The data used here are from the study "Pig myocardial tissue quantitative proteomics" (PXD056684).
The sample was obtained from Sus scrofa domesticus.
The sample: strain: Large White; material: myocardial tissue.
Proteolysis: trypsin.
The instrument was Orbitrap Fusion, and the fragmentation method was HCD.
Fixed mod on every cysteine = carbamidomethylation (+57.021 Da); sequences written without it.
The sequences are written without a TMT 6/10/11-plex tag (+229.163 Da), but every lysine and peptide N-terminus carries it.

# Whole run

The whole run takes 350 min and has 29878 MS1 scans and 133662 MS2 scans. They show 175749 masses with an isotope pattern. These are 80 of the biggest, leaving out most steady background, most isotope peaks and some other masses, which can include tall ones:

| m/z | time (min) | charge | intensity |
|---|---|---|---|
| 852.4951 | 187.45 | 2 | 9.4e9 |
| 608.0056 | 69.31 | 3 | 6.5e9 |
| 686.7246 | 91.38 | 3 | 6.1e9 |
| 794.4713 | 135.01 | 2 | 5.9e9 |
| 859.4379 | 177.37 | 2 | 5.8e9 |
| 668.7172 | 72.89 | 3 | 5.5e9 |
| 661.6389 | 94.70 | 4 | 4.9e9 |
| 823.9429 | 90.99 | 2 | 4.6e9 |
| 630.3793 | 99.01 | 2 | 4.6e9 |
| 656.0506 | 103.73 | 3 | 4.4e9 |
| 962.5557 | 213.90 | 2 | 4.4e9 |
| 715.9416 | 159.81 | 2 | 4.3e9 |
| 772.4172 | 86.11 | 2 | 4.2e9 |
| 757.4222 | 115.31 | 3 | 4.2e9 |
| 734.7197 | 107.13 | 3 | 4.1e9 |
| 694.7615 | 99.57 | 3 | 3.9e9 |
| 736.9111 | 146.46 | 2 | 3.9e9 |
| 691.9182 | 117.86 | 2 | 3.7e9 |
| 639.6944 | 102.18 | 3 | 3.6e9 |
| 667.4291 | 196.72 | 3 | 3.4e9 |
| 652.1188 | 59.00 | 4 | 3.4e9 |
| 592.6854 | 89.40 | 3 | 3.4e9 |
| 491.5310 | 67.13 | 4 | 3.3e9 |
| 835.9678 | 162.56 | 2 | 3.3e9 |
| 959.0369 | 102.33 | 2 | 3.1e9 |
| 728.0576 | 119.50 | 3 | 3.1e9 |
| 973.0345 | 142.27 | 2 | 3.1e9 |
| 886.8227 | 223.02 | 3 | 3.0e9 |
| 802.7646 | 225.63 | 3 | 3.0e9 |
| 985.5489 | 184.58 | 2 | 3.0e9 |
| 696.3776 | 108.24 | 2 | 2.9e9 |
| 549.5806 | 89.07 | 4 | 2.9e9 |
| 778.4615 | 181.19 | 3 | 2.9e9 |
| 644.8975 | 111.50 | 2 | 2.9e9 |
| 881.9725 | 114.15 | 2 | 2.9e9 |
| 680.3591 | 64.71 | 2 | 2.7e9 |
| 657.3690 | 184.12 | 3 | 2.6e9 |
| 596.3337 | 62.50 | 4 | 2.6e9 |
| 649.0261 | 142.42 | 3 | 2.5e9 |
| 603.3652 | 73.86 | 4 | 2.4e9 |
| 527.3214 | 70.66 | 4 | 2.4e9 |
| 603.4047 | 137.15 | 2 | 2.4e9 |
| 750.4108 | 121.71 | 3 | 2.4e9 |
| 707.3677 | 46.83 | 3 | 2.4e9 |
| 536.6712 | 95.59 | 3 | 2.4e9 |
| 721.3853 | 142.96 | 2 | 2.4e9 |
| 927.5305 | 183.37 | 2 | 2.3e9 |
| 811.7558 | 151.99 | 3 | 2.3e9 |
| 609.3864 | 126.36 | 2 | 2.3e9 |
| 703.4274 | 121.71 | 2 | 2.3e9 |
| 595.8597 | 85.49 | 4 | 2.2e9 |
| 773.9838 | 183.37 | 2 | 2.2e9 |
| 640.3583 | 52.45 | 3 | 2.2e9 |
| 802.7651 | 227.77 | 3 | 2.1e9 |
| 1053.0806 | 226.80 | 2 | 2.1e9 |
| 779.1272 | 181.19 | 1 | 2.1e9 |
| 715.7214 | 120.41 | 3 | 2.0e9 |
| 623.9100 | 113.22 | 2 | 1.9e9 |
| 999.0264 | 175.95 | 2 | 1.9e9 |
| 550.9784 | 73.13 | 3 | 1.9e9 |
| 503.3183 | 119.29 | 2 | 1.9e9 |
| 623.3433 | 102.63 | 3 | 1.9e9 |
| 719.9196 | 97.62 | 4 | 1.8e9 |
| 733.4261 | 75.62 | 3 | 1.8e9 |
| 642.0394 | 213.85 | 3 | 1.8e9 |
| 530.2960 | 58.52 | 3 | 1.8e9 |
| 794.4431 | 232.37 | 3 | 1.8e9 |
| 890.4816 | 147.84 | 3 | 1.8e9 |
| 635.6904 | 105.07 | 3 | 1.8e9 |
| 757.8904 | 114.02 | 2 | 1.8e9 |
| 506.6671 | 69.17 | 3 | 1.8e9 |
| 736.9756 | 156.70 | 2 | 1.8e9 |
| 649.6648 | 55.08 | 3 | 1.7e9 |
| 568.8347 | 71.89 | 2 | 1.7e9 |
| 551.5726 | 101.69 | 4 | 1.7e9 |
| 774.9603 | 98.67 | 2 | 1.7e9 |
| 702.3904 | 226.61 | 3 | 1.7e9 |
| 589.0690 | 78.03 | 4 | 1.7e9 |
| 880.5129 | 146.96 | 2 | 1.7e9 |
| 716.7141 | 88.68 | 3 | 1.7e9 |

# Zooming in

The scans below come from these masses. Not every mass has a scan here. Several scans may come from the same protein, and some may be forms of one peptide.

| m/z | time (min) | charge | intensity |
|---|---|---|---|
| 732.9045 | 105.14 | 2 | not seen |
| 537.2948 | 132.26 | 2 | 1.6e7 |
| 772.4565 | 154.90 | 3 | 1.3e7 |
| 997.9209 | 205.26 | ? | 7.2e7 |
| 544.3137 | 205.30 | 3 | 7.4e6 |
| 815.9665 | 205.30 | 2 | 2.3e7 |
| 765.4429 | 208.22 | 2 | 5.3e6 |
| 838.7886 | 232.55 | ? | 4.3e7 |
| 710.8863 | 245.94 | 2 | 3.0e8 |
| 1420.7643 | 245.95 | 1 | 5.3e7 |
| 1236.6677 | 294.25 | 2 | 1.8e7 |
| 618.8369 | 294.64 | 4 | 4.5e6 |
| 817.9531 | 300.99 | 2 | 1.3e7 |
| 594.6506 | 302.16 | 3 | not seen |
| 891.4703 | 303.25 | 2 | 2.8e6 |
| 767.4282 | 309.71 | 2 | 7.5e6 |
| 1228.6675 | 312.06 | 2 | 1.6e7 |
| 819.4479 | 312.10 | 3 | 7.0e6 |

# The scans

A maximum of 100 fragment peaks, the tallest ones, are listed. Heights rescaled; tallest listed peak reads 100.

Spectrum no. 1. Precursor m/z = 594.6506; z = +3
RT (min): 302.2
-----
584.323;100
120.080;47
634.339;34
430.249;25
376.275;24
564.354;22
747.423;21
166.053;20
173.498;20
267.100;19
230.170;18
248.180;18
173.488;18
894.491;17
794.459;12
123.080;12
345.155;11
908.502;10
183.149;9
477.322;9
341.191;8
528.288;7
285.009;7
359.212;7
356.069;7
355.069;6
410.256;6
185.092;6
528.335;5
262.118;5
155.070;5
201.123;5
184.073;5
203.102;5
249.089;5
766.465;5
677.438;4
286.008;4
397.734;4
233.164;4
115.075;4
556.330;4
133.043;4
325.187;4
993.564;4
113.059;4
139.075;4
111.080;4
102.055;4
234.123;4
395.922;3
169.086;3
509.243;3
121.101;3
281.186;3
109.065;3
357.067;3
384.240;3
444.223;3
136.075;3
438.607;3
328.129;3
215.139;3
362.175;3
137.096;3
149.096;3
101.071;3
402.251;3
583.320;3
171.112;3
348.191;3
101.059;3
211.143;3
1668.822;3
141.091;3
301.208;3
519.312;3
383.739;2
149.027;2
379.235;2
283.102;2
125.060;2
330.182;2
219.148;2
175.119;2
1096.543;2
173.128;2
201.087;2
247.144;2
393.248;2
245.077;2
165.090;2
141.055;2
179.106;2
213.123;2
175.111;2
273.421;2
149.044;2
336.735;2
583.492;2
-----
ID: EAPGPINFTVFLTM[Oxidation]
Certainty: confident, 99%
Source protein: MYL2 (MYL2, Q8MHY0)
Fragment assignments: 166.05 (y1), 267.10 (y2), 359.21 (b1), 430.25 (b2), 584.32 (b4), 794.46 (b6), 908.50 (b7), 203.10 (y2-CH4SO), 249.09 (y2-H2O), 362.18 (y3-H2O), 509.24 (y4-H2O), 402.25 (a2), 556.33 (a4), 766.47 (a6), 325.19 (internal PIN), 330.18 (internal FTV-H2O), 348.19 (internal FTV), 102.06 (immonium E), 120.08 (immonium F), 230.17 (intact tag)

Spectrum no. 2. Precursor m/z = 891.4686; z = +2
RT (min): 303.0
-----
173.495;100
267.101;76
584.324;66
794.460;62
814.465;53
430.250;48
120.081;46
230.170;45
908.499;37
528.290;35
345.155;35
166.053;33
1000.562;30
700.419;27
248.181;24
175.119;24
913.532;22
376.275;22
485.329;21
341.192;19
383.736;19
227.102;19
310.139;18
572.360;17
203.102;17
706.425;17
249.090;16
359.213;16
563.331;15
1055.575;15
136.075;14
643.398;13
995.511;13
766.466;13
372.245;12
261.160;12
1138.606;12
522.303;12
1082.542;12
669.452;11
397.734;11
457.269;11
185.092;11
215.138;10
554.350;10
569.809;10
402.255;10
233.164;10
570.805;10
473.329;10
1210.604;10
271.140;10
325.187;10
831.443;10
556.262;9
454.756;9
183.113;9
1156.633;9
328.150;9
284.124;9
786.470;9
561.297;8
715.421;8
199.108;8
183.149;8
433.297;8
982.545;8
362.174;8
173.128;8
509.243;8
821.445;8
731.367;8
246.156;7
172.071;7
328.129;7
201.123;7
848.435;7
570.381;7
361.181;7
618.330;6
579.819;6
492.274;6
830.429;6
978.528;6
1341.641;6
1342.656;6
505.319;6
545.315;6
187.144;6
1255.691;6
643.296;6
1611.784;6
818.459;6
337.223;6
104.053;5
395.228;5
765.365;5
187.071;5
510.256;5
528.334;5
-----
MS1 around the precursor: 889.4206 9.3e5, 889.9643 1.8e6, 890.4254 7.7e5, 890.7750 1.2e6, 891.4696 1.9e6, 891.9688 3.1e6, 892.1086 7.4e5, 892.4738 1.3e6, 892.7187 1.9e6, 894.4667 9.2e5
Same neutral mass as scan 1, in a different charge state. Recurring here: that scan's b1, b2, b4, b6, b7, y1 and y2.
ID: EAPGPINFTVFLTM[Oxidation]
Certainty: confident, 99%
Source protein: MYL2 (MYL2, Q8MHY0)
Fragment assignments: 166.05 (y1), 267.10 (y2), 359.21 (b1), 430.25 (b2), 584.32 (b4), 794.46 (b6), 908.50 (b7), 1055.58 (b8), 1255.69 (b10), 203.10 (y2-CH4SO), 249.09 (y2-H2O), 362.17 (y3-H2O), 509.24 (y4-H2O), 1138.61 (b9-H2O), 402.26 (a2), 766.47 (a6), 325.19 (internal PIN), 104.05 (immonium M), 120.08 (immonium F), 230.17 (intact tag)

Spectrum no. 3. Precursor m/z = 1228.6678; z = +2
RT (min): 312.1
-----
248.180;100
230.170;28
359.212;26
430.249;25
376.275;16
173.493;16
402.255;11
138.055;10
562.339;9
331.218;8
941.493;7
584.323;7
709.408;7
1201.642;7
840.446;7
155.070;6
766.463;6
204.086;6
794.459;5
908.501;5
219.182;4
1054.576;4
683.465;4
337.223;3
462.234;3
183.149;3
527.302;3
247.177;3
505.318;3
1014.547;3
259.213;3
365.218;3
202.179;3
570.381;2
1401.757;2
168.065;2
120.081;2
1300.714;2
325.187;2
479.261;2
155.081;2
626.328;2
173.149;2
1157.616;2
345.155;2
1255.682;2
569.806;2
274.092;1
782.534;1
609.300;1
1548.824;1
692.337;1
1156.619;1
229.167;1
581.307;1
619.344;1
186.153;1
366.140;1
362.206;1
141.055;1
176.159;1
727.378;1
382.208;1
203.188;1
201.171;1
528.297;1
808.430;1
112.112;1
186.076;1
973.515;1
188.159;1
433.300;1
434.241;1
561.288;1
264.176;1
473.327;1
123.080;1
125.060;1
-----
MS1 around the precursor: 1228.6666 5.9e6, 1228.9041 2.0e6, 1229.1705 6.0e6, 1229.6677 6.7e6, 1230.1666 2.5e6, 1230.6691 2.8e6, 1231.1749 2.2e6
Relative to scan 1, the neutral mass is about 674.39 Da heavier. Shared peaks include that scan's b1, b2, b4, b6 and b7. Shifted by that mass: scan 1's y1 to 840.45 (y5 here), y2 to 941.49 (y6 here).
ID: EAPGPINFTVFLTMFGEK
Certainty: confident, 99%
Source protein: MYL2 (MYL2, Q8MHY0)
Fragment assignments: 376.28 (y1), 505.32 (y2), 562.34 (y3), 709.41 (y4), 840.45 (y5), 941.49 (y6), 1054.58 (y7), 1201.64 (y8), 1300.71 (y9), 1401.76 (y10), 1548.82 (y11), 359.21 (b1), 430.25 (b2), 527.30 (b3), 584.32 (b4), 794.46 (b6), 908.50 (b7), 1156.62 (b9), 1255.68 (b10), 331.22 (a1), 402.26 (a2), 766.46 (a6), 325.19 (internal PIN), 362.21 (internal FLT), 365.22 (internal PGPI), 382.21 (internal GPIN), 462.23 (internal NFTV), 479.26 (internal PGPIN), 626.33 (internal PGPINF), 120.08 (immonium F), 230.17 (intact tag), 1157.62 (b9 isotope)

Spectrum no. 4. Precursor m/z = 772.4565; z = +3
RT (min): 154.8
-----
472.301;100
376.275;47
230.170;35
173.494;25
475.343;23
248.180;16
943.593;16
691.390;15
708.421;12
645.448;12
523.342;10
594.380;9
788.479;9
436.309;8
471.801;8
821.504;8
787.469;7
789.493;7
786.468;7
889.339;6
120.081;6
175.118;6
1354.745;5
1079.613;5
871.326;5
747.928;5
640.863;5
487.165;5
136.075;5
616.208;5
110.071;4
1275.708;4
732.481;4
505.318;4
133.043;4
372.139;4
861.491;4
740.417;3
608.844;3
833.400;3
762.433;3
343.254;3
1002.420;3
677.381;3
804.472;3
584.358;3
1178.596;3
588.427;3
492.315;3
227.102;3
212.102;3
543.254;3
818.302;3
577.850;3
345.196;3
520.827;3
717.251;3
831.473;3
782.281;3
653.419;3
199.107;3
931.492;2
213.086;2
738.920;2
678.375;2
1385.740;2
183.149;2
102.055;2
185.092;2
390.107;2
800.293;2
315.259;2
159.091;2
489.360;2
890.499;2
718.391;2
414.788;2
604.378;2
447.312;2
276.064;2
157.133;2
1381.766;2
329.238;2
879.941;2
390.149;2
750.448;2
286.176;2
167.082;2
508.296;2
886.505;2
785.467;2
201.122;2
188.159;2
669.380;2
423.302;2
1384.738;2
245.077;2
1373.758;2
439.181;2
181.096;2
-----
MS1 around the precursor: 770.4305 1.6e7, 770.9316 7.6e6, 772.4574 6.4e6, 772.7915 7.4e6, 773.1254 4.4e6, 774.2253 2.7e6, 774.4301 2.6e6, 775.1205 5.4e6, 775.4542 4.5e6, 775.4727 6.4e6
ID: LKGADPE[Dehydrated]ETILNAFK
Certainty: possible, 45%
Other contenders: LKGADPEE[Dehydrated]TILNAFK [possible, 45%]
Source protein: MYL2 (MYL2, Q8MHY0)
Fragment assignments (first sequence): 376.28 (y1), 523.34 (y2), 594.38 (y3), 708.42 (y4), 821.50 (y5), 1275.71 (y9), 343.25 (b1), 414.79 (b4++), 943.59 (b5), 472.30 (b5++), 520.83 (b6++), 640.86 (b8++), 1381.77 (b9), 691.39 (b9++), 747.93 (b10++), 804.47 (b11++), 861.49 (b12++), 1354.75 (y10-H2O), 678.38 (y10-NH3++), 738.92 (b10-H2O++), 315.26 (a1), 185.09 (internal DP-CO), 213.09 (internal DP), 439.18 (internal PE[Dehydrated]ET), 102.06 (immonium E), 120.08 (immonium F), 230.17 (intact tag)

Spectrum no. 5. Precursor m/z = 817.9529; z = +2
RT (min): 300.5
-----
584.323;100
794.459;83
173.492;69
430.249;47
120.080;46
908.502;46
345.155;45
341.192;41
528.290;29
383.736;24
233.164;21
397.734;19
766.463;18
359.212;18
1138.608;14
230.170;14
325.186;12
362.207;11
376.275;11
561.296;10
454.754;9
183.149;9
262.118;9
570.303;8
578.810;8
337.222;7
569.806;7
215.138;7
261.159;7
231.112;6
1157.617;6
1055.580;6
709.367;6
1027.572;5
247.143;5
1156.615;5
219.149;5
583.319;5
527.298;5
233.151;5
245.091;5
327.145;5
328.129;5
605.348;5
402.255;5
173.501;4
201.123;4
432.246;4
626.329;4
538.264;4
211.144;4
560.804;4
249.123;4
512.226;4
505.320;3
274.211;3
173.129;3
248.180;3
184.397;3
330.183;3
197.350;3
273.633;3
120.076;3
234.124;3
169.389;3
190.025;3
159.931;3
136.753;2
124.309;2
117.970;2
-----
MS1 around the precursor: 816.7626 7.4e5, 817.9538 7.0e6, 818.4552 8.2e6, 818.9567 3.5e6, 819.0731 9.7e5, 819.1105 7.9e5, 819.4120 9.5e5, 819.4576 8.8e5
Compared with scan 3, the neutral mass is about 821.43 Da lighter. The peaks in common include scan 3's b1, b2, b3, b4, b6, b7 and b9. Shifted by that mass: that scan's y7 to 233.15 (y2 here).
ID: EAPGPINFTVFLT
Certainty: confident, 99%
Source protein: MYL2 (MYL2, Q8MHY0)
Fragment assignments: 233.15 (y2), 359.21 (b1), 430.25 (b2), 527.30 (b3), 584.32 (b4), 794.46 (b6), 908.50 (b7), 1156.62 (b9), 215.14 (y2-H2O), 362.21 (y3-H2O), 1138.61 (b9-H2O), 402.26 (a2), 766.46 (a6), 173.13 (internal TV-CO), 183.15 (internal PI-CO), 201.12 (internal TV), 211.14 (internal PI), 219.15 (internal VF-CO), 231.11 (internal FT-H2O), 233.16 (internal FL-CO), 234.12 (internal NF-CO), 247.14 (internal VF), 249.12 (internal FT), 261.16 (internal FL), 262.12 (internal NF), 325.19 (internal PIN), 626.33 (internal PGPINF), 120.08 (immonium F), 230.17 (intact tag), 1157.62 (b9 isotope)

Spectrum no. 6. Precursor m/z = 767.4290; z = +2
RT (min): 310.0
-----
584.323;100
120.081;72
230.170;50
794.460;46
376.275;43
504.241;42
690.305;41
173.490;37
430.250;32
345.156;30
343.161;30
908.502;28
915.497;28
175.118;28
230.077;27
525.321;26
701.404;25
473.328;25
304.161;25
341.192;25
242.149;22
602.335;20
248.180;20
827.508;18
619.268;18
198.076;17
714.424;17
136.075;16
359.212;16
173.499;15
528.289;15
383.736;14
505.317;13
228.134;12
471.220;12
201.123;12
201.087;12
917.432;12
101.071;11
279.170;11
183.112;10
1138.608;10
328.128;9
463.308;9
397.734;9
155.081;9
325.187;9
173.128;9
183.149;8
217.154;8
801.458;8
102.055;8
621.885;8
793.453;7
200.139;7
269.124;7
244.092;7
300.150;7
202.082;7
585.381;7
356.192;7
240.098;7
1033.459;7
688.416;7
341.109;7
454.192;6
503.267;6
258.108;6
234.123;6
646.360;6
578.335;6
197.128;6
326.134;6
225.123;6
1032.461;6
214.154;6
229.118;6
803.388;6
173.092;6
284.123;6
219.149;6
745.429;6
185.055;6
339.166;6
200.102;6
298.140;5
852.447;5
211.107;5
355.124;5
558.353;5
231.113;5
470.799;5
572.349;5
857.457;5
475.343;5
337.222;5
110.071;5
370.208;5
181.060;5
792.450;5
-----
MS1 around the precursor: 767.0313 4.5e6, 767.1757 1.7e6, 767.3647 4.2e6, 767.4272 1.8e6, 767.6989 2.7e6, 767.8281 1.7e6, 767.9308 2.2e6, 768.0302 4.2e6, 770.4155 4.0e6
Relative to scan 5, this peptide measures about 101.05 Da lighter. The peaks in common include that scan's b1, b2, b4, b6 and b7.
ID: EAPGPINFTVFL
Certainty: confident, 99%
Source protein: MYL2 (MYL2, Q8MHY0)
Fragment assignments: 279.17 (y2), 359.21 (b1), 430.25 (b2), 584.32 (b4), 794.46 (b6), 908.50 (b7), 1138.61 (b9-H2O), 325.19 (internal PIN), 102.06 (immonium E), 120.08 (immonium F), 230.17 (intact tag)

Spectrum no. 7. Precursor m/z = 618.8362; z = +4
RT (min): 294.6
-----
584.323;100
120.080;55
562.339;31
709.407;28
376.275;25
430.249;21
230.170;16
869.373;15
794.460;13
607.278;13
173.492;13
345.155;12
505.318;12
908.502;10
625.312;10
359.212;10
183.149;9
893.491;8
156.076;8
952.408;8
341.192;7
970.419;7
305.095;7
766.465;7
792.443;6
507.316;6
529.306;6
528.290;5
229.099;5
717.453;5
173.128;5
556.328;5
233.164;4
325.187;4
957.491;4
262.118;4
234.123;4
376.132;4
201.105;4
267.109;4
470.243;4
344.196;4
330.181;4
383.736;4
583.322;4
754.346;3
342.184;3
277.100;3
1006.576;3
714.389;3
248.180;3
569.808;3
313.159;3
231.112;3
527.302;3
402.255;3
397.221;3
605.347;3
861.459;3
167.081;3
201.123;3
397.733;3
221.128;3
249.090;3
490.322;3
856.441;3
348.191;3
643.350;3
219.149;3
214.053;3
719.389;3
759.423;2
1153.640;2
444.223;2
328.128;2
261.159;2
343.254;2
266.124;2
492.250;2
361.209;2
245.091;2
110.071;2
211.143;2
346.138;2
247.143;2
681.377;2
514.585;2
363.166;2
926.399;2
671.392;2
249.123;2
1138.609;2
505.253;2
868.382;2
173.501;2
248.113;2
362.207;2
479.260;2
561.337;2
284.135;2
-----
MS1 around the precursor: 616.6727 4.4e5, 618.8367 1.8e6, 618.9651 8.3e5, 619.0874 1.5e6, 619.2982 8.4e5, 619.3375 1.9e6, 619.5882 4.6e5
Against scan 3, this peptide measures about 15.99 Da heavier. Recurring here: that scan's b3, b4, b6, b7, y1, y2, y3 and y4. Moved by the same mass: scan 3's y5 to 856.44, y6 to 957.49.
ID: EAPGPINFTVFLTM[Oxidation]FGEK
Certainty: confident, 99%
Source protein: MYL2 (MYL2, Q8MHY0)
Fragment assignments: 376.28 (y1), 505.32 (y2), 562.34 (y3), 709.41 (y4), 856.44 (y5), 957.49 (y6), 359.21 (b1), 430.25 (b2), 527.30 (b3), 584.32 (b4), 681.38 (b5), 794.46 (b6), 908.50 (b7), 792.44 (y5-CH4SO), 893.49 (y6-CH4SO), 470.24 (y6-H2O++), 1006.58 (y7-CH4SO), 1153.64 (y8-CH4SO), 1138.61 (b9-H2O), 402.26 (a2), 556.33 (a4), 766.47 (a6), 173.13 (internal TV-CO), 183.15 (internal PI-CO), 201.12 (internal TV), 211.14 (internal PI), 219.15 (internal VF-CO), 221.13 (internal FT-CO), 231.11 (internal FT-H2O), 233.16 (internal FL-CO), 234.12 (internal NF-CO), 247.14 (internal VF), 249.09 (internal TM[Oxidation]), 249.12 (internal FT), 261.16 (internal FL), 262.12 (internal NF), 325.19 (internal PIN), 330.18 (internal FTV-H2O), 344.20 (internal FLT-H2O), 345.16 (internal NFT-H2O), 348.19 (internal FTV), 362.21 (internal FLT), 363.17 (internal NFT), 479.26 (internal PGPIN), 120.08 (immonium F), 230.17 (intact tag)

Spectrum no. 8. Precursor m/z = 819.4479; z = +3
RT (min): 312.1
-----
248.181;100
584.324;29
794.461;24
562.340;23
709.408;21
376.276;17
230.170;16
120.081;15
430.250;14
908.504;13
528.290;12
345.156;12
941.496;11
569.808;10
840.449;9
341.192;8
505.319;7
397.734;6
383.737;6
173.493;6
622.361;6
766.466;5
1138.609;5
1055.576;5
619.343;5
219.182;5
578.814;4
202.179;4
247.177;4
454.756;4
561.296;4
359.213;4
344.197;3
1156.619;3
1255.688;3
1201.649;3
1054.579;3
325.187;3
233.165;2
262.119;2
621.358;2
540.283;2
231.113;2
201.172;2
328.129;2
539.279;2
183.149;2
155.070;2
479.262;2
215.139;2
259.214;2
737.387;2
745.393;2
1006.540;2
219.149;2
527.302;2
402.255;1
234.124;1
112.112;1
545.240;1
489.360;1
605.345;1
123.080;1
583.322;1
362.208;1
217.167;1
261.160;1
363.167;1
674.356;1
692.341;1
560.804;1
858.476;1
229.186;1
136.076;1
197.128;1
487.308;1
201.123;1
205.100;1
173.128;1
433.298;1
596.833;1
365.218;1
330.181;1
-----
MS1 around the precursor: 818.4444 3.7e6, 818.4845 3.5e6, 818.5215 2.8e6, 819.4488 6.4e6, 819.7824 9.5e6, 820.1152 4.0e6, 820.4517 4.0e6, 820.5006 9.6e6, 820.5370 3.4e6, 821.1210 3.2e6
Same neutral mass as scan 3, in a different charge state and at about the same time. Shared peaks include scan 3's y1, y2, y3, y4, y5, y6, y7 and y8.
ID: EAPGPINFTVFLTMFGEK
Certainty: confident, 99%
Source protein: MYL2 (MYL2, Q8MHY0)
Fragment assignments: 376.28 (y1), 505.32 (y2), 562.34 (y3), 709.41 (y4), 840.45 (y5), 941.50 (y6), 1054.58 (y7), 1201.65 (y8), 359.21 (b1), 430.25 (b2), 527.30 (b3), 584.32 (b4), 794.46 (b6), 908.50 (b7), 1055.58 (b8), 1156.62 (b9), 1255.69 (b10), 487.31 (y2-H2O), 1138.61 (b9-H2O), 402.26 (a2), 766.47 (a6), 173.13 (internal TV-CO), 197.13 (internal LT-H2O), 201.12 (internal TV), 215.14 (internal LT), 233.17 (internal FL-CO), 234.12 (internal NF-CO), 261.16 (internal FL), 262.12 (internal NF), 325.19 (internal PIN), 344.20 (internal FLT-H2O), 345.16 (internal NFT-H2O), 362.21 (internal FLT), 363.17 (internal NFT), 365.22 (internal PGPI), 479.26 (internal PGPIN), 120.08 (immonium F), 230.17 (intact tag)

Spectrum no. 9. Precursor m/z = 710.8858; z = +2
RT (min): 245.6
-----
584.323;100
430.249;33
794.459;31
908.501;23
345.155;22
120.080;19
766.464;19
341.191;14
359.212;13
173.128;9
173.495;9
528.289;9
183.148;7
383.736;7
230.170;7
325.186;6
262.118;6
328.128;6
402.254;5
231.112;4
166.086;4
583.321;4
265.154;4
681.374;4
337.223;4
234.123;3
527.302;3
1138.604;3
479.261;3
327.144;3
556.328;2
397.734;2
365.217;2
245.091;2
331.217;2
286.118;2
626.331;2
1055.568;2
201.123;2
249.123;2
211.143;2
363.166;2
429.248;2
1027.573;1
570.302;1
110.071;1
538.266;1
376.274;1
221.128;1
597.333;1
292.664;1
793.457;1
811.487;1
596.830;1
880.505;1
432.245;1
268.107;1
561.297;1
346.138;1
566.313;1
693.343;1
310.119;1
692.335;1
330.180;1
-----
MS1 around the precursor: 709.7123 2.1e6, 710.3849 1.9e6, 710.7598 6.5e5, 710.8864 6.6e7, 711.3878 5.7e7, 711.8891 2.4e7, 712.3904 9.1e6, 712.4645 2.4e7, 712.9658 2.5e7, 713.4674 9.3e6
Relative to scan 6, this peptide measures about 113.09 Da lighter. The peaks in common include scan 6's b1, b2, b4, b6 and b7. Moved by the same mass: scan 6's y2 to 166.09 (y1 here).
ID: EAPGPINFTVF
Certainty: confident, 99%
Source protein: MYL2 (MYL2, Q8MHY0)
Fragment assignments: 166.09 (y1), 265.15 (y2), 359.21 (b1), 430.25 (b2), 527.30 (b3), 584.32 (b4), 681.37 (b5), 794.46 (b6), 908.50 (b7), 1055.57 (b8), 566.31 (b4-H2O), 1138.60 (b9-H2O), 331.22 (a1), 402.25 (a2), 556.33 (a4), 766.46 (a6), 880.51 (a7), 1027.57 (a8), 173.13 (internal TV-CO), 183.15 (internal PI-CO), 201.12 (internal TV), 211.14 (internal PI), 221.13 (internal FT-CO), 231.11 (internal FT-H2O), 234.12 (internal NF-CO), 249.12 (internal FT), 262.12 (internal NF), 325.19 (internal PIN), 345.16 (internal NFT-H2O), 363.17 (internal NFT), 365.22 (internal PGPI), 479.26 (internal PGPIN), 626.33 (internal PGPINF), 120.08 (immonium F), 230.17 (intact tag)

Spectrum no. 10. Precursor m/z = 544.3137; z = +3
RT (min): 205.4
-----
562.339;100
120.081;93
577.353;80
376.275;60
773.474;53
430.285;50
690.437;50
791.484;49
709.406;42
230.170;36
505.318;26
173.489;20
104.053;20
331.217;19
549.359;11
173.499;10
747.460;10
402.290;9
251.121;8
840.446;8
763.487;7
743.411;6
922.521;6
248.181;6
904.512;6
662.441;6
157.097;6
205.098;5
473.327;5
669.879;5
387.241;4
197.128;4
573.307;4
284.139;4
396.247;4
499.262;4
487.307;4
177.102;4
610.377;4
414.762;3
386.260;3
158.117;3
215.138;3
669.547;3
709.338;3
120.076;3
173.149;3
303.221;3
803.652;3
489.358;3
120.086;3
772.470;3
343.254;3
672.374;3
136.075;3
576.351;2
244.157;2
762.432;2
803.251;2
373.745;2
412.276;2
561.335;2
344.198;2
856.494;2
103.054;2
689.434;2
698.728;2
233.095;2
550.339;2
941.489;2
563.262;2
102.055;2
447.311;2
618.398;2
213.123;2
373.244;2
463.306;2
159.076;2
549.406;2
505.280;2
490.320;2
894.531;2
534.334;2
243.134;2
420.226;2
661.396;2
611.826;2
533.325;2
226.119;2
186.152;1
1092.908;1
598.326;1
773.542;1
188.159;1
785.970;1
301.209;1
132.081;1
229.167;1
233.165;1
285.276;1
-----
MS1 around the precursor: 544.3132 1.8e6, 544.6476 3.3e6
Against scan 3, the neutral mass is about 825.40 Da lighter. Recurring here: that scan's y1, y2, y3, y4, y5 and y6. Moved by the same mass: that scan's b9 to 331.22 (b1 here), b10 to 430.29 (b2 here).
ID: TVFLTMFGEK
Certainty: confident, 99%
Source protein: MYL2 (MYL2, Q8MHY0)
Fragment assignments: 376.28 (y1), 505.32 (y2), 562.34 (y3), 709.41 (y4), 840.45 (y5), 941.49 (y6), 331.22 (b1), 430.29 (b2), 577.35 (b3), 690.44 (b4), 791.48 (b5), 922.52 (b6), 487.31 (y2-H2O), 244.16 (y2-H2O++), 412.28 (b2-H2O), 773.47 (b5-H2O), 904.51 (b6-H2O), 303.22 (a1), 402.29 (a2), 549.36 (a3), 662.44 (a4), 763.49 (a5), 894.53 (a6), 177.10 (internal FG-CO), 197.13 (internal LT-H2O), 205.10 (internal FG), 215.14 (internal LT), 233.10 (internal TM), 102.06 (immonium E), 104.05 (immonium M), 120.08 (immonium F), 230.17 (intact tag)

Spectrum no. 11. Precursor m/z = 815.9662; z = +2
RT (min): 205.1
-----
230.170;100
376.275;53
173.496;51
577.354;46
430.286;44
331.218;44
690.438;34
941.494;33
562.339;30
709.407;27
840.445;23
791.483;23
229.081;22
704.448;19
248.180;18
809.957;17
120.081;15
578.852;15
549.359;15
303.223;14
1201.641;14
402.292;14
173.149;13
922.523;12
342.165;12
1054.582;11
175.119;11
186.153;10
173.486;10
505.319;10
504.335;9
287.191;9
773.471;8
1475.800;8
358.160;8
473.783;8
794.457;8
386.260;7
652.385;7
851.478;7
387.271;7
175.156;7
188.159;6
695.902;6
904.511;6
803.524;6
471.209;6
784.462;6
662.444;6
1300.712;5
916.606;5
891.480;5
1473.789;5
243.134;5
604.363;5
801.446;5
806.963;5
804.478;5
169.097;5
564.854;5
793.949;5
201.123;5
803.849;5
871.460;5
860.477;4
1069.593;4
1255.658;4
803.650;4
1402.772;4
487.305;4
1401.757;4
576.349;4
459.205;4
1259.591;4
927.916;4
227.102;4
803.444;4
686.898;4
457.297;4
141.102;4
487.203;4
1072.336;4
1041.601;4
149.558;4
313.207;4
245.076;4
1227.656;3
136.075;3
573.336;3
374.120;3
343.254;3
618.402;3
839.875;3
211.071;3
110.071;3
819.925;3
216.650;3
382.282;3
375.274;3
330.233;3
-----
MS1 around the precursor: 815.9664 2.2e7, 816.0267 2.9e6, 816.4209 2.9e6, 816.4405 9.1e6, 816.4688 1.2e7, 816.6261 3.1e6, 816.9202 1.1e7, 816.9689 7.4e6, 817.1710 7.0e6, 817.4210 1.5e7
Same neutral mass as scan 10, at another charge and at about the same time. The peaks in common include that scan's b5, b6, y1, y2, y3, y4, y5 and y6.
ID: TVFLTMFGEK
Certainty: confident, 99%
Source protein: MYL2 (MYL2, Q8MHY0)
Fragment assignments: 376.28 (y1), 505.32 (y2), 562.34 (y3), 709.41 (y4), 840.45 (y5), 941.49 (y6), 1054.58 (y7), 1201.64 (y8), 1300.71 (y9), 331.22 (b1), 430.29 (b2), 577.35 (b3), 690.44 (b4), 791.48 (b5), 922.52 (b6), 1069.59 (b7), 1255.66 (b9), 487.31 (y2-H2O), 773.47 (b5-H2O), 904.51 (b6-H2O), 303.22 (a1), 402.29 (a2), 549.36 (a3), 662.44 (a4), 1041.60 (a7), 1227.66 (a9), 806.96 (precursor-H2O++), 120.08 (immonium F), 230.17 (intact tag)

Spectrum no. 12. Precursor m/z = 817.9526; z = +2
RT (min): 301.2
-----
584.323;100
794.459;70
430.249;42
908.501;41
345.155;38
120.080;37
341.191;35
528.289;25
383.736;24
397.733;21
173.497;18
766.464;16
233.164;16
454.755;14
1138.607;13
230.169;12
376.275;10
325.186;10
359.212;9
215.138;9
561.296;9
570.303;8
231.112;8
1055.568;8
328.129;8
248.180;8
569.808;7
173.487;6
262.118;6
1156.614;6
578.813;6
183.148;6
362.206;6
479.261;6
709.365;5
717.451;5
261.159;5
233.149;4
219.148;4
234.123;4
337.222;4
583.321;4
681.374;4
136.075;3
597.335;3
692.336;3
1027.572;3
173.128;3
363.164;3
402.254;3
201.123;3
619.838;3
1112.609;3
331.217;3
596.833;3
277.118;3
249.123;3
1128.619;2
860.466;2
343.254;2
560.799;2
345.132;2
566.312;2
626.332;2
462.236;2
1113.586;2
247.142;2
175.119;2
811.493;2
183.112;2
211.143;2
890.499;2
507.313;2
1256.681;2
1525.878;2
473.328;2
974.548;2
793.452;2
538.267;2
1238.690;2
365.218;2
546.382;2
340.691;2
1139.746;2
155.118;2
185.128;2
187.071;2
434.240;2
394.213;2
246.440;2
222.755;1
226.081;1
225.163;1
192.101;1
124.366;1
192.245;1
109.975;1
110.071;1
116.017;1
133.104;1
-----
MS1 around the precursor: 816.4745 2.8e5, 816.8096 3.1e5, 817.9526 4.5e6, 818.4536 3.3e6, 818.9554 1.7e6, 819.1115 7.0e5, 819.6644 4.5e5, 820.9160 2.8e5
Same precursor as scan 5. Shared peaks include that scan's b1, b2, b4, b6, b7, b9 and y2.
ID: EAPGPINFTVFLT
Certainty: confident, 99%
Source protein: MYL2 (MYL2, Q8MHY0)
Fragment assignments: 233.15 (y2), 359.21 (b1), 430.25 (b2), 584.32 (b4), 681.37 (b5), 794.46 (b6), 908.50 (b7), 1055.57 (b8), 1156.61 (b9), 215.14 (y2-H2O), 362.21 (y3-H2O), 566.31 (b4-H2O), 890.50 (b7-H2O), 1138.61 (b9-H2O), 331.22 (a1), 402.25 (a2), 766.46 (a6), 1027.57 (a8), 1128.62 (a9), 173.13 (internal TV-CO), 183.11 (internal TV-H2O), 183.15 (internal PI-CO), 201.12 (internal TV), 211.14 (internal PI), 219.15 (internal VF-CO), 231.11 (internal FT-H2O), 233.16 (internal FL-CO), 234.12 (internal NF-CO), 247.14 (internal VF), 249.12 (internal FT), 261.16 (internal FL), 262.12 (internal NF), 325.19 (internal PIN), 345.16 (internal NFT-H2O), 363.16 (internal NFT), 365.22 (internal PGPI), 462.24 (internal NFTV), 479.26 (internal PGPIN), 626.33 (internal PGPINF), 120.08 (immonium F), 230.17 (intact tag)

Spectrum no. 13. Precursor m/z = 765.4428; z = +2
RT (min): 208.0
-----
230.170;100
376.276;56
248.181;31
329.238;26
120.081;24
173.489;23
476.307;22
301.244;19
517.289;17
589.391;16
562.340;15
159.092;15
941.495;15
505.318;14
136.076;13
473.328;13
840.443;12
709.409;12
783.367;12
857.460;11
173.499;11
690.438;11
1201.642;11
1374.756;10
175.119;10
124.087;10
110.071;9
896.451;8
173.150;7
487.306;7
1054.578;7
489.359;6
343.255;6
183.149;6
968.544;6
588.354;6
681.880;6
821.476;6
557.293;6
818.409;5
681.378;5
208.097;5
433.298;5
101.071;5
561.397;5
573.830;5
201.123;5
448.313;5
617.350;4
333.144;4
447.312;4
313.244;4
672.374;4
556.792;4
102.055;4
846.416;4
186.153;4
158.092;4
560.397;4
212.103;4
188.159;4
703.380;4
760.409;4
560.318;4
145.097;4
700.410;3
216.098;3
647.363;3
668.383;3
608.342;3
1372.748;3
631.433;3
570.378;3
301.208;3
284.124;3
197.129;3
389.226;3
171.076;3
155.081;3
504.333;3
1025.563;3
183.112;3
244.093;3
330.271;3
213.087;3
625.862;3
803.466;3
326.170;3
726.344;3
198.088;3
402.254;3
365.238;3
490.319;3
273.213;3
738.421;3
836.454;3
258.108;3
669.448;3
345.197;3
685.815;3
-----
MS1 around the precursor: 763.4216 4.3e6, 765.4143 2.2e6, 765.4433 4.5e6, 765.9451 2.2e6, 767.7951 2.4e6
Against scan 11, the neutral mass is about 101.05 Da lighter. The peaks in common include scan 11's y1, y2, y3, y4, y5, y6, y7 and y8. Shifted by that mass: that scan's b2 to 329.24 (b1 here), b3 to 476.31 (b2 here), b4 to 589.39 (b3 here), b5 to 690.44 (b4 here), b6 to 821.48 (b5 here).
ID: VFLTMFGEK
Certainty: confident, 99%
Source protein: MYL2 (MYL2, Q8MHY0)
Fragment assignments: 376.28 (y1), 505.32 (y2), 562.34 (y3), 709.41 (y4), 840.44 (y5), 941.50 (y6), 1054.58 (y7), 1201.64 (y8), 329.24 (b1), 476.31 (b2), 589.39 (b3), 690.44 (b4), 821.48 (b5), 968.54 (b6), 1025.56 (b7), 487.31 (y2-H2O), 803.47 (b5-H2O), 301.24 (a1), 448.31 (a2), 561.40 (a3), 102.06 (immonium E), 120.08 (immonium F), 230.17 (intact tag)

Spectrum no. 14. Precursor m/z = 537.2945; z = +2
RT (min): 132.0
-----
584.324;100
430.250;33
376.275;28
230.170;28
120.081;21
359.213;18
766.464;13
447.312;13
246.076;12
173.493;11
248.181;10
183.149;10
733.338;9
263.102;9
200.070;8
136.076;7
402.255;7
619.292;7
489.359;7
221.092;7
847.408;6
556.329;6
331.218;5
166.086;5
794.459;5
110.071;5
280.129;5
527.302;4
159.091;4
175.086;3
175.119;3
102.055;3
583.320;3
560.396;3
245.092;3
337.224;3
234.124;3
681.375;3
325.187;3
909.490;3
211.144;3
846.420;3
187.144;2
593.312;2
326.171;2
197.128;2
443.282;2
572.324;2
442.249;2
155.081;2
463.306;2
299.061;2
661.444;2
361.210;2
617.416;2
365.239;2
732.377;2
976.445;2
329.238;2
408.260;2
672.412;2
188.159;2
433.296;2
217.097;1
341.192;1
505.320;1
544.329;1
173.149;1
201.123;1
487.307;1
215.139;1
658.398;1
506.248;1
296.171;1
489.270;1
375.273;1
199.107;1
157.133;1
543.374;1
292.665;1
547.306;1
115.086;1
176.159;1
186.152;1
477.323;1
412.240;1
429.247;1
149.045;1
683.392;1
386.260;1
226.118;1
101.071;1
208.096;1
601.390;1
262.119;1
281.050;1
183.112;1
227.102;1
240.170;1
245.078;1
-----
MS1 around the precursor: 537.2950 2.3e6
Compared with scan 9, the neutral mass is about 347.18 Da lighter. Recurring here: scan 9's b1, b2, b3, b4, b5, b6 and y1.
ID: EAPGPINF
Certainty: confident, 99%
Source protein: MYL2 (MYL2, Q8MHY0)
Fragment assignments: 166.09 (y1), 280.13 (y2), 359.21 (b1), 430.25 (b2), 527.30 (b3), 584.32 (b4), 681.38 (b5), 794.46 (b6), 262.12 (y2-H2O), 263.10 (y2-NH3), 412.24 (b2-H2O), 331.22 (a1), 402.26 (a2), 556.33 (a4), 766.46 (a6), 155.08 (internal PG), 183.15 (internal PI-CO), 211.14 (internal PI), 226.12 (internal APG), 325.19 (internal PIN), 102.06 (immonium E), 120.08 (immonium F), 230.17 (intact tag)

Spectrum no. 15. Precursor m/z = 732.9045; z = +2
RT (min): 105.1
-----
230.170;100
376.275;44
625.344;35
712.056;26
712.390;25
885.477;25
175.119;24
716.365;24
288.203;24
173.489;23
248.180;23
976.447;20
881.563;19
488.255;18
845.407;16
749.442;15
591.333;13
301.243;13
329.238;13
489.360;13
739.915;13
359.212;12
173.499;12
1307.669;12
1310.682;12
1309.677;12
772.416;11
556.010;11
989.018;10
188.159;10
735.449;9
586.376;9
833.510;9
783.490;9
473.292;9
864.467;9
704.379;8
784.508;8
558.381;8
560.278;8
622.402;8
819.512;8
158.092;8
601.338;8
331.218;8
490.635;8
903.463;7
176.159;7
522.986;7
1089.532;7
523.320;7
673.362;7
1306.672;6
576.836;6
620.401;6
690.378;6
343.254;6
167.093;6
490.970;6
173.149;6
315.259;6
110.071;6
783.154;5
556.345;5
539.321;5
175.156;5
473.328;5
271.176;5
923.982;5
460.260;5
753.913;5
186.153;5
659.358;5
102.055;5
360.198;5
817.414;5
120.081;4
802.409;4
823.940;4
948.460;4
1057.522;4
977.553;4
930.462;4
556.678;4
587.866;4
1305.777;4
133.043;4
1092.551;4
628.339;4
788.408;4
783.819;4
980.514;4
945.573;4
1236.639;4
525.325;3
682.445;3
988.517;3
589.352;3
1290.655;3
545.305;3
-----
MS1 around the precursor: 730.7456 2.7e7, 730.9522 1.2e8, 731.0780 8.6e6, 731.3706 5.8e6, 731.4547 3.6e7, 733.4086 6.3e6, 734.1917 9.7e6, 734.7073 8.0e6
ID: EEIDEMIK
Certainty: confident, 99%
Source protein: MYL2 (MYL2, Q8MHY0)
Fragment assignments: 376.28 (y1), 489.36 (y2), 620.40 (y3), 749.44 (y4), 864.47 (y5), 977.55 (y6), 359.21 (b1), 488.26 (b2), 601.34 (b3), 716.37 (b4), 845.41 (b5), 976.45 (b6), 1089.53 (b7), 331.22 (a1), 460.26 (a2), 817.41 (a5), 948.46 (a6), 102.06 (immonium E), 230.17 (intact tag)

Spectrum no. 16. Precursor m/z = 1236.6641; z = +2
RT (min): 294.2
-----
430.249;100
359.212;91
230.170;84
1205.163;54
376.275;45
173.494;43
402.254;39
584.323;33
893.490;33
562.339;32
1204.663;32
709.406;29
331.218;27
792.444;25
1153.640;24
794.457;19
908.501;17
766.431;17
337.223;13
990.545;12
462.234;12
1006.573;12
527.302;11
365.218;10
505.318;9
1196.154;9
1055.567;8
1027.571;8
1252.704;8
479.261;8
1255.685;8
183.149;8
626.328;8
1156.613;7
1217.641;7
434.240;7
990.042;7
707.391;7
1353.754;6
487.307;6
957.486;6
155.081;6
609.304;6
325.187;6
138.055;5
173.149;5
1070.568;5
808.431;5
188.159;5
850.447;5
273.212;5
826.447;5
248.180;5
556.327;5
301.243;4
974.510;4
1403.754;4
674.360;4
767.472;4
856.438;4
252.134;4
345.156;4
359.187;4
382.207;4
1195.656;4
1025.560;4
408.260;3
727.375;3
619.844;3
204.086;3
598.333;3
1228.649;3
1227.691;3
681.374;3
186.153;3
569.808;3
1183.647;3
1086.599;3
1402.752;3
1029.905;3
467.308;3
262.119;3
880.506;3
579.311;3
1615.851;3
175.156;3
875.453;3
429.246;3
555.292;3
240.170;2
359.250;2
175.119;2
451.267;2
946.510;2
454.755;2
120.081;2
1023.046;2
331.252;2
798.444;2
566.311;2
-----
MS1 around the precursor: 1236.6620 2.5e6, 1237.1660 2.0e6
Same neutral mass as scan 7, at another charge and at about the same time. Recurring here: that scan's b6, b7, y1, y2, y3, y4, y5 and y6.
ID: EAPGPINFTVFLTM[Oxidation]FGEK
Certainty: confident, 99%
Source protein: MYL2 (MYL2, Q8MHY0)
Fragment assignments: 376.28 (y1), 505.32 (y2), 562.34 (y3), 709.41 (y4), 856.44 (y5), 957.49 (y6), 1070.57 (y7), 1217.64 (y8), 359.21 (b1), 430.25 (b2), 527.30 (b3), 584.32 (b4), 681.37 (b5), 794.46 (b6), 908.50 (b7), 1055.57 (b8), 1156.61 (b9), 1255.69 (b10), 1402.75 (b11), 359.25 (y1-NH3), 487.31 (y2-H2O), 792.44 (y5-CH4SO), 893.49 (y6-CH4SO), 1006.57 (y7-CH4SO), 1153.64 (y8-CH4SO), 1252.70 (y9-CH4SO), 1353.75 (y10-CH4SO), 566.31 (b4-H2O), 331.22 (a1), 402.25 (a2), 556.33 (a4), 880.51 (a7), 1027.57 (a8), 1227.69 (a10), 1204.66 (precursor-CH4SO++), 155.08 (internal PG), 252.13 (internal PGP), 262.12 (internal NF), 325.19 (internal PIN), 365.22 (internal PGPI), 382.21 (internal GPIN), 462.23 (internal NFTV), 479.26 (internal PGPIN), 626.33 (internal PGPINF), 120.08 (immonium F), 230.17 (intact tag), 1205.16 (precursor-CH4SO++ isotope), 1403.75 (b11 isotope)

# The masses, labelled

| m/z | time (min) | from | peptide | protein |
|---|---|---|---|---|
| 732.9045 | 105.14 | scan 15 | EEIDEMIK | MYL2 |
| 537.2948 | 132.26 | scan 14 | EAPGPINF | MYL2 |
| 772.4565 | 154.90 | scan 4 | LKGADPE[Dehydrated]ETILNAFK (site uncertain) | MYL2 |
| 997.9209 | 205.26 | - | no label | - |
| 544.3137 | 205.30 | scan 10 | TVFLTMFGEK | MYL2 |
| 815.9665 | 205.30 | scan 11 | TVFLTMFGEK | MYL2 |
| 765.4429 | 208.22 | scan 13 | VFLTMFGEK | MYL2 |
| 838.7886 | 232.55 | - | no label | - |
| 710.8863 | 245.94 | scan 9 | EAPGPINFTVF | MYL2 |
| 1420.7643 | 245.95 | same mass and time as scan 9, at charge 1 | EAPGPINFTVF | MYL2 |
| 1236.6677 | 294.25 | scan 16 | EAPGPINFTVFLTM[Oxidation]FGEK | MYL2 |
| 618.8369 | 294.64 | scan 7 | EAPGPINFTVFLTM[Oxidation]FGEK | MYL2 |
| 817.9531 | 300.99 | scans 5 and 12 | EAPGPINFTVFLT | MYL2 |
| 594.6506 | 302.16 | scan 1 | EAPGPINFTVFLTM[Oxidation] | MYL2 |
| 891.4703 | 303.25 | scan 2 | EAPGPINFTVFLTM[Oxidation] | MYL2 |
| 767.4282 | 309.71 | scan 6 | EAPGPINFTVFL | MYL2 |
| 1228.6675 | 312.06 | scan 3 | EAPGPINFTVFLTMFGEK | MYL2 |
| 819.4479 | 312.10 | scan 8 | EAPGPINFTVFLTMFGEK | MYL2 |

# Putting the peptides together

- Scans 1, 2, 3, 4, 5, 6, 7, 8, 9, 10, 11, 12, 13, 14, 15 and 16: 10 peptides of MYL2 (MYL2, Q8MHY0). These scans cover residues 64-104 of its 166 residues.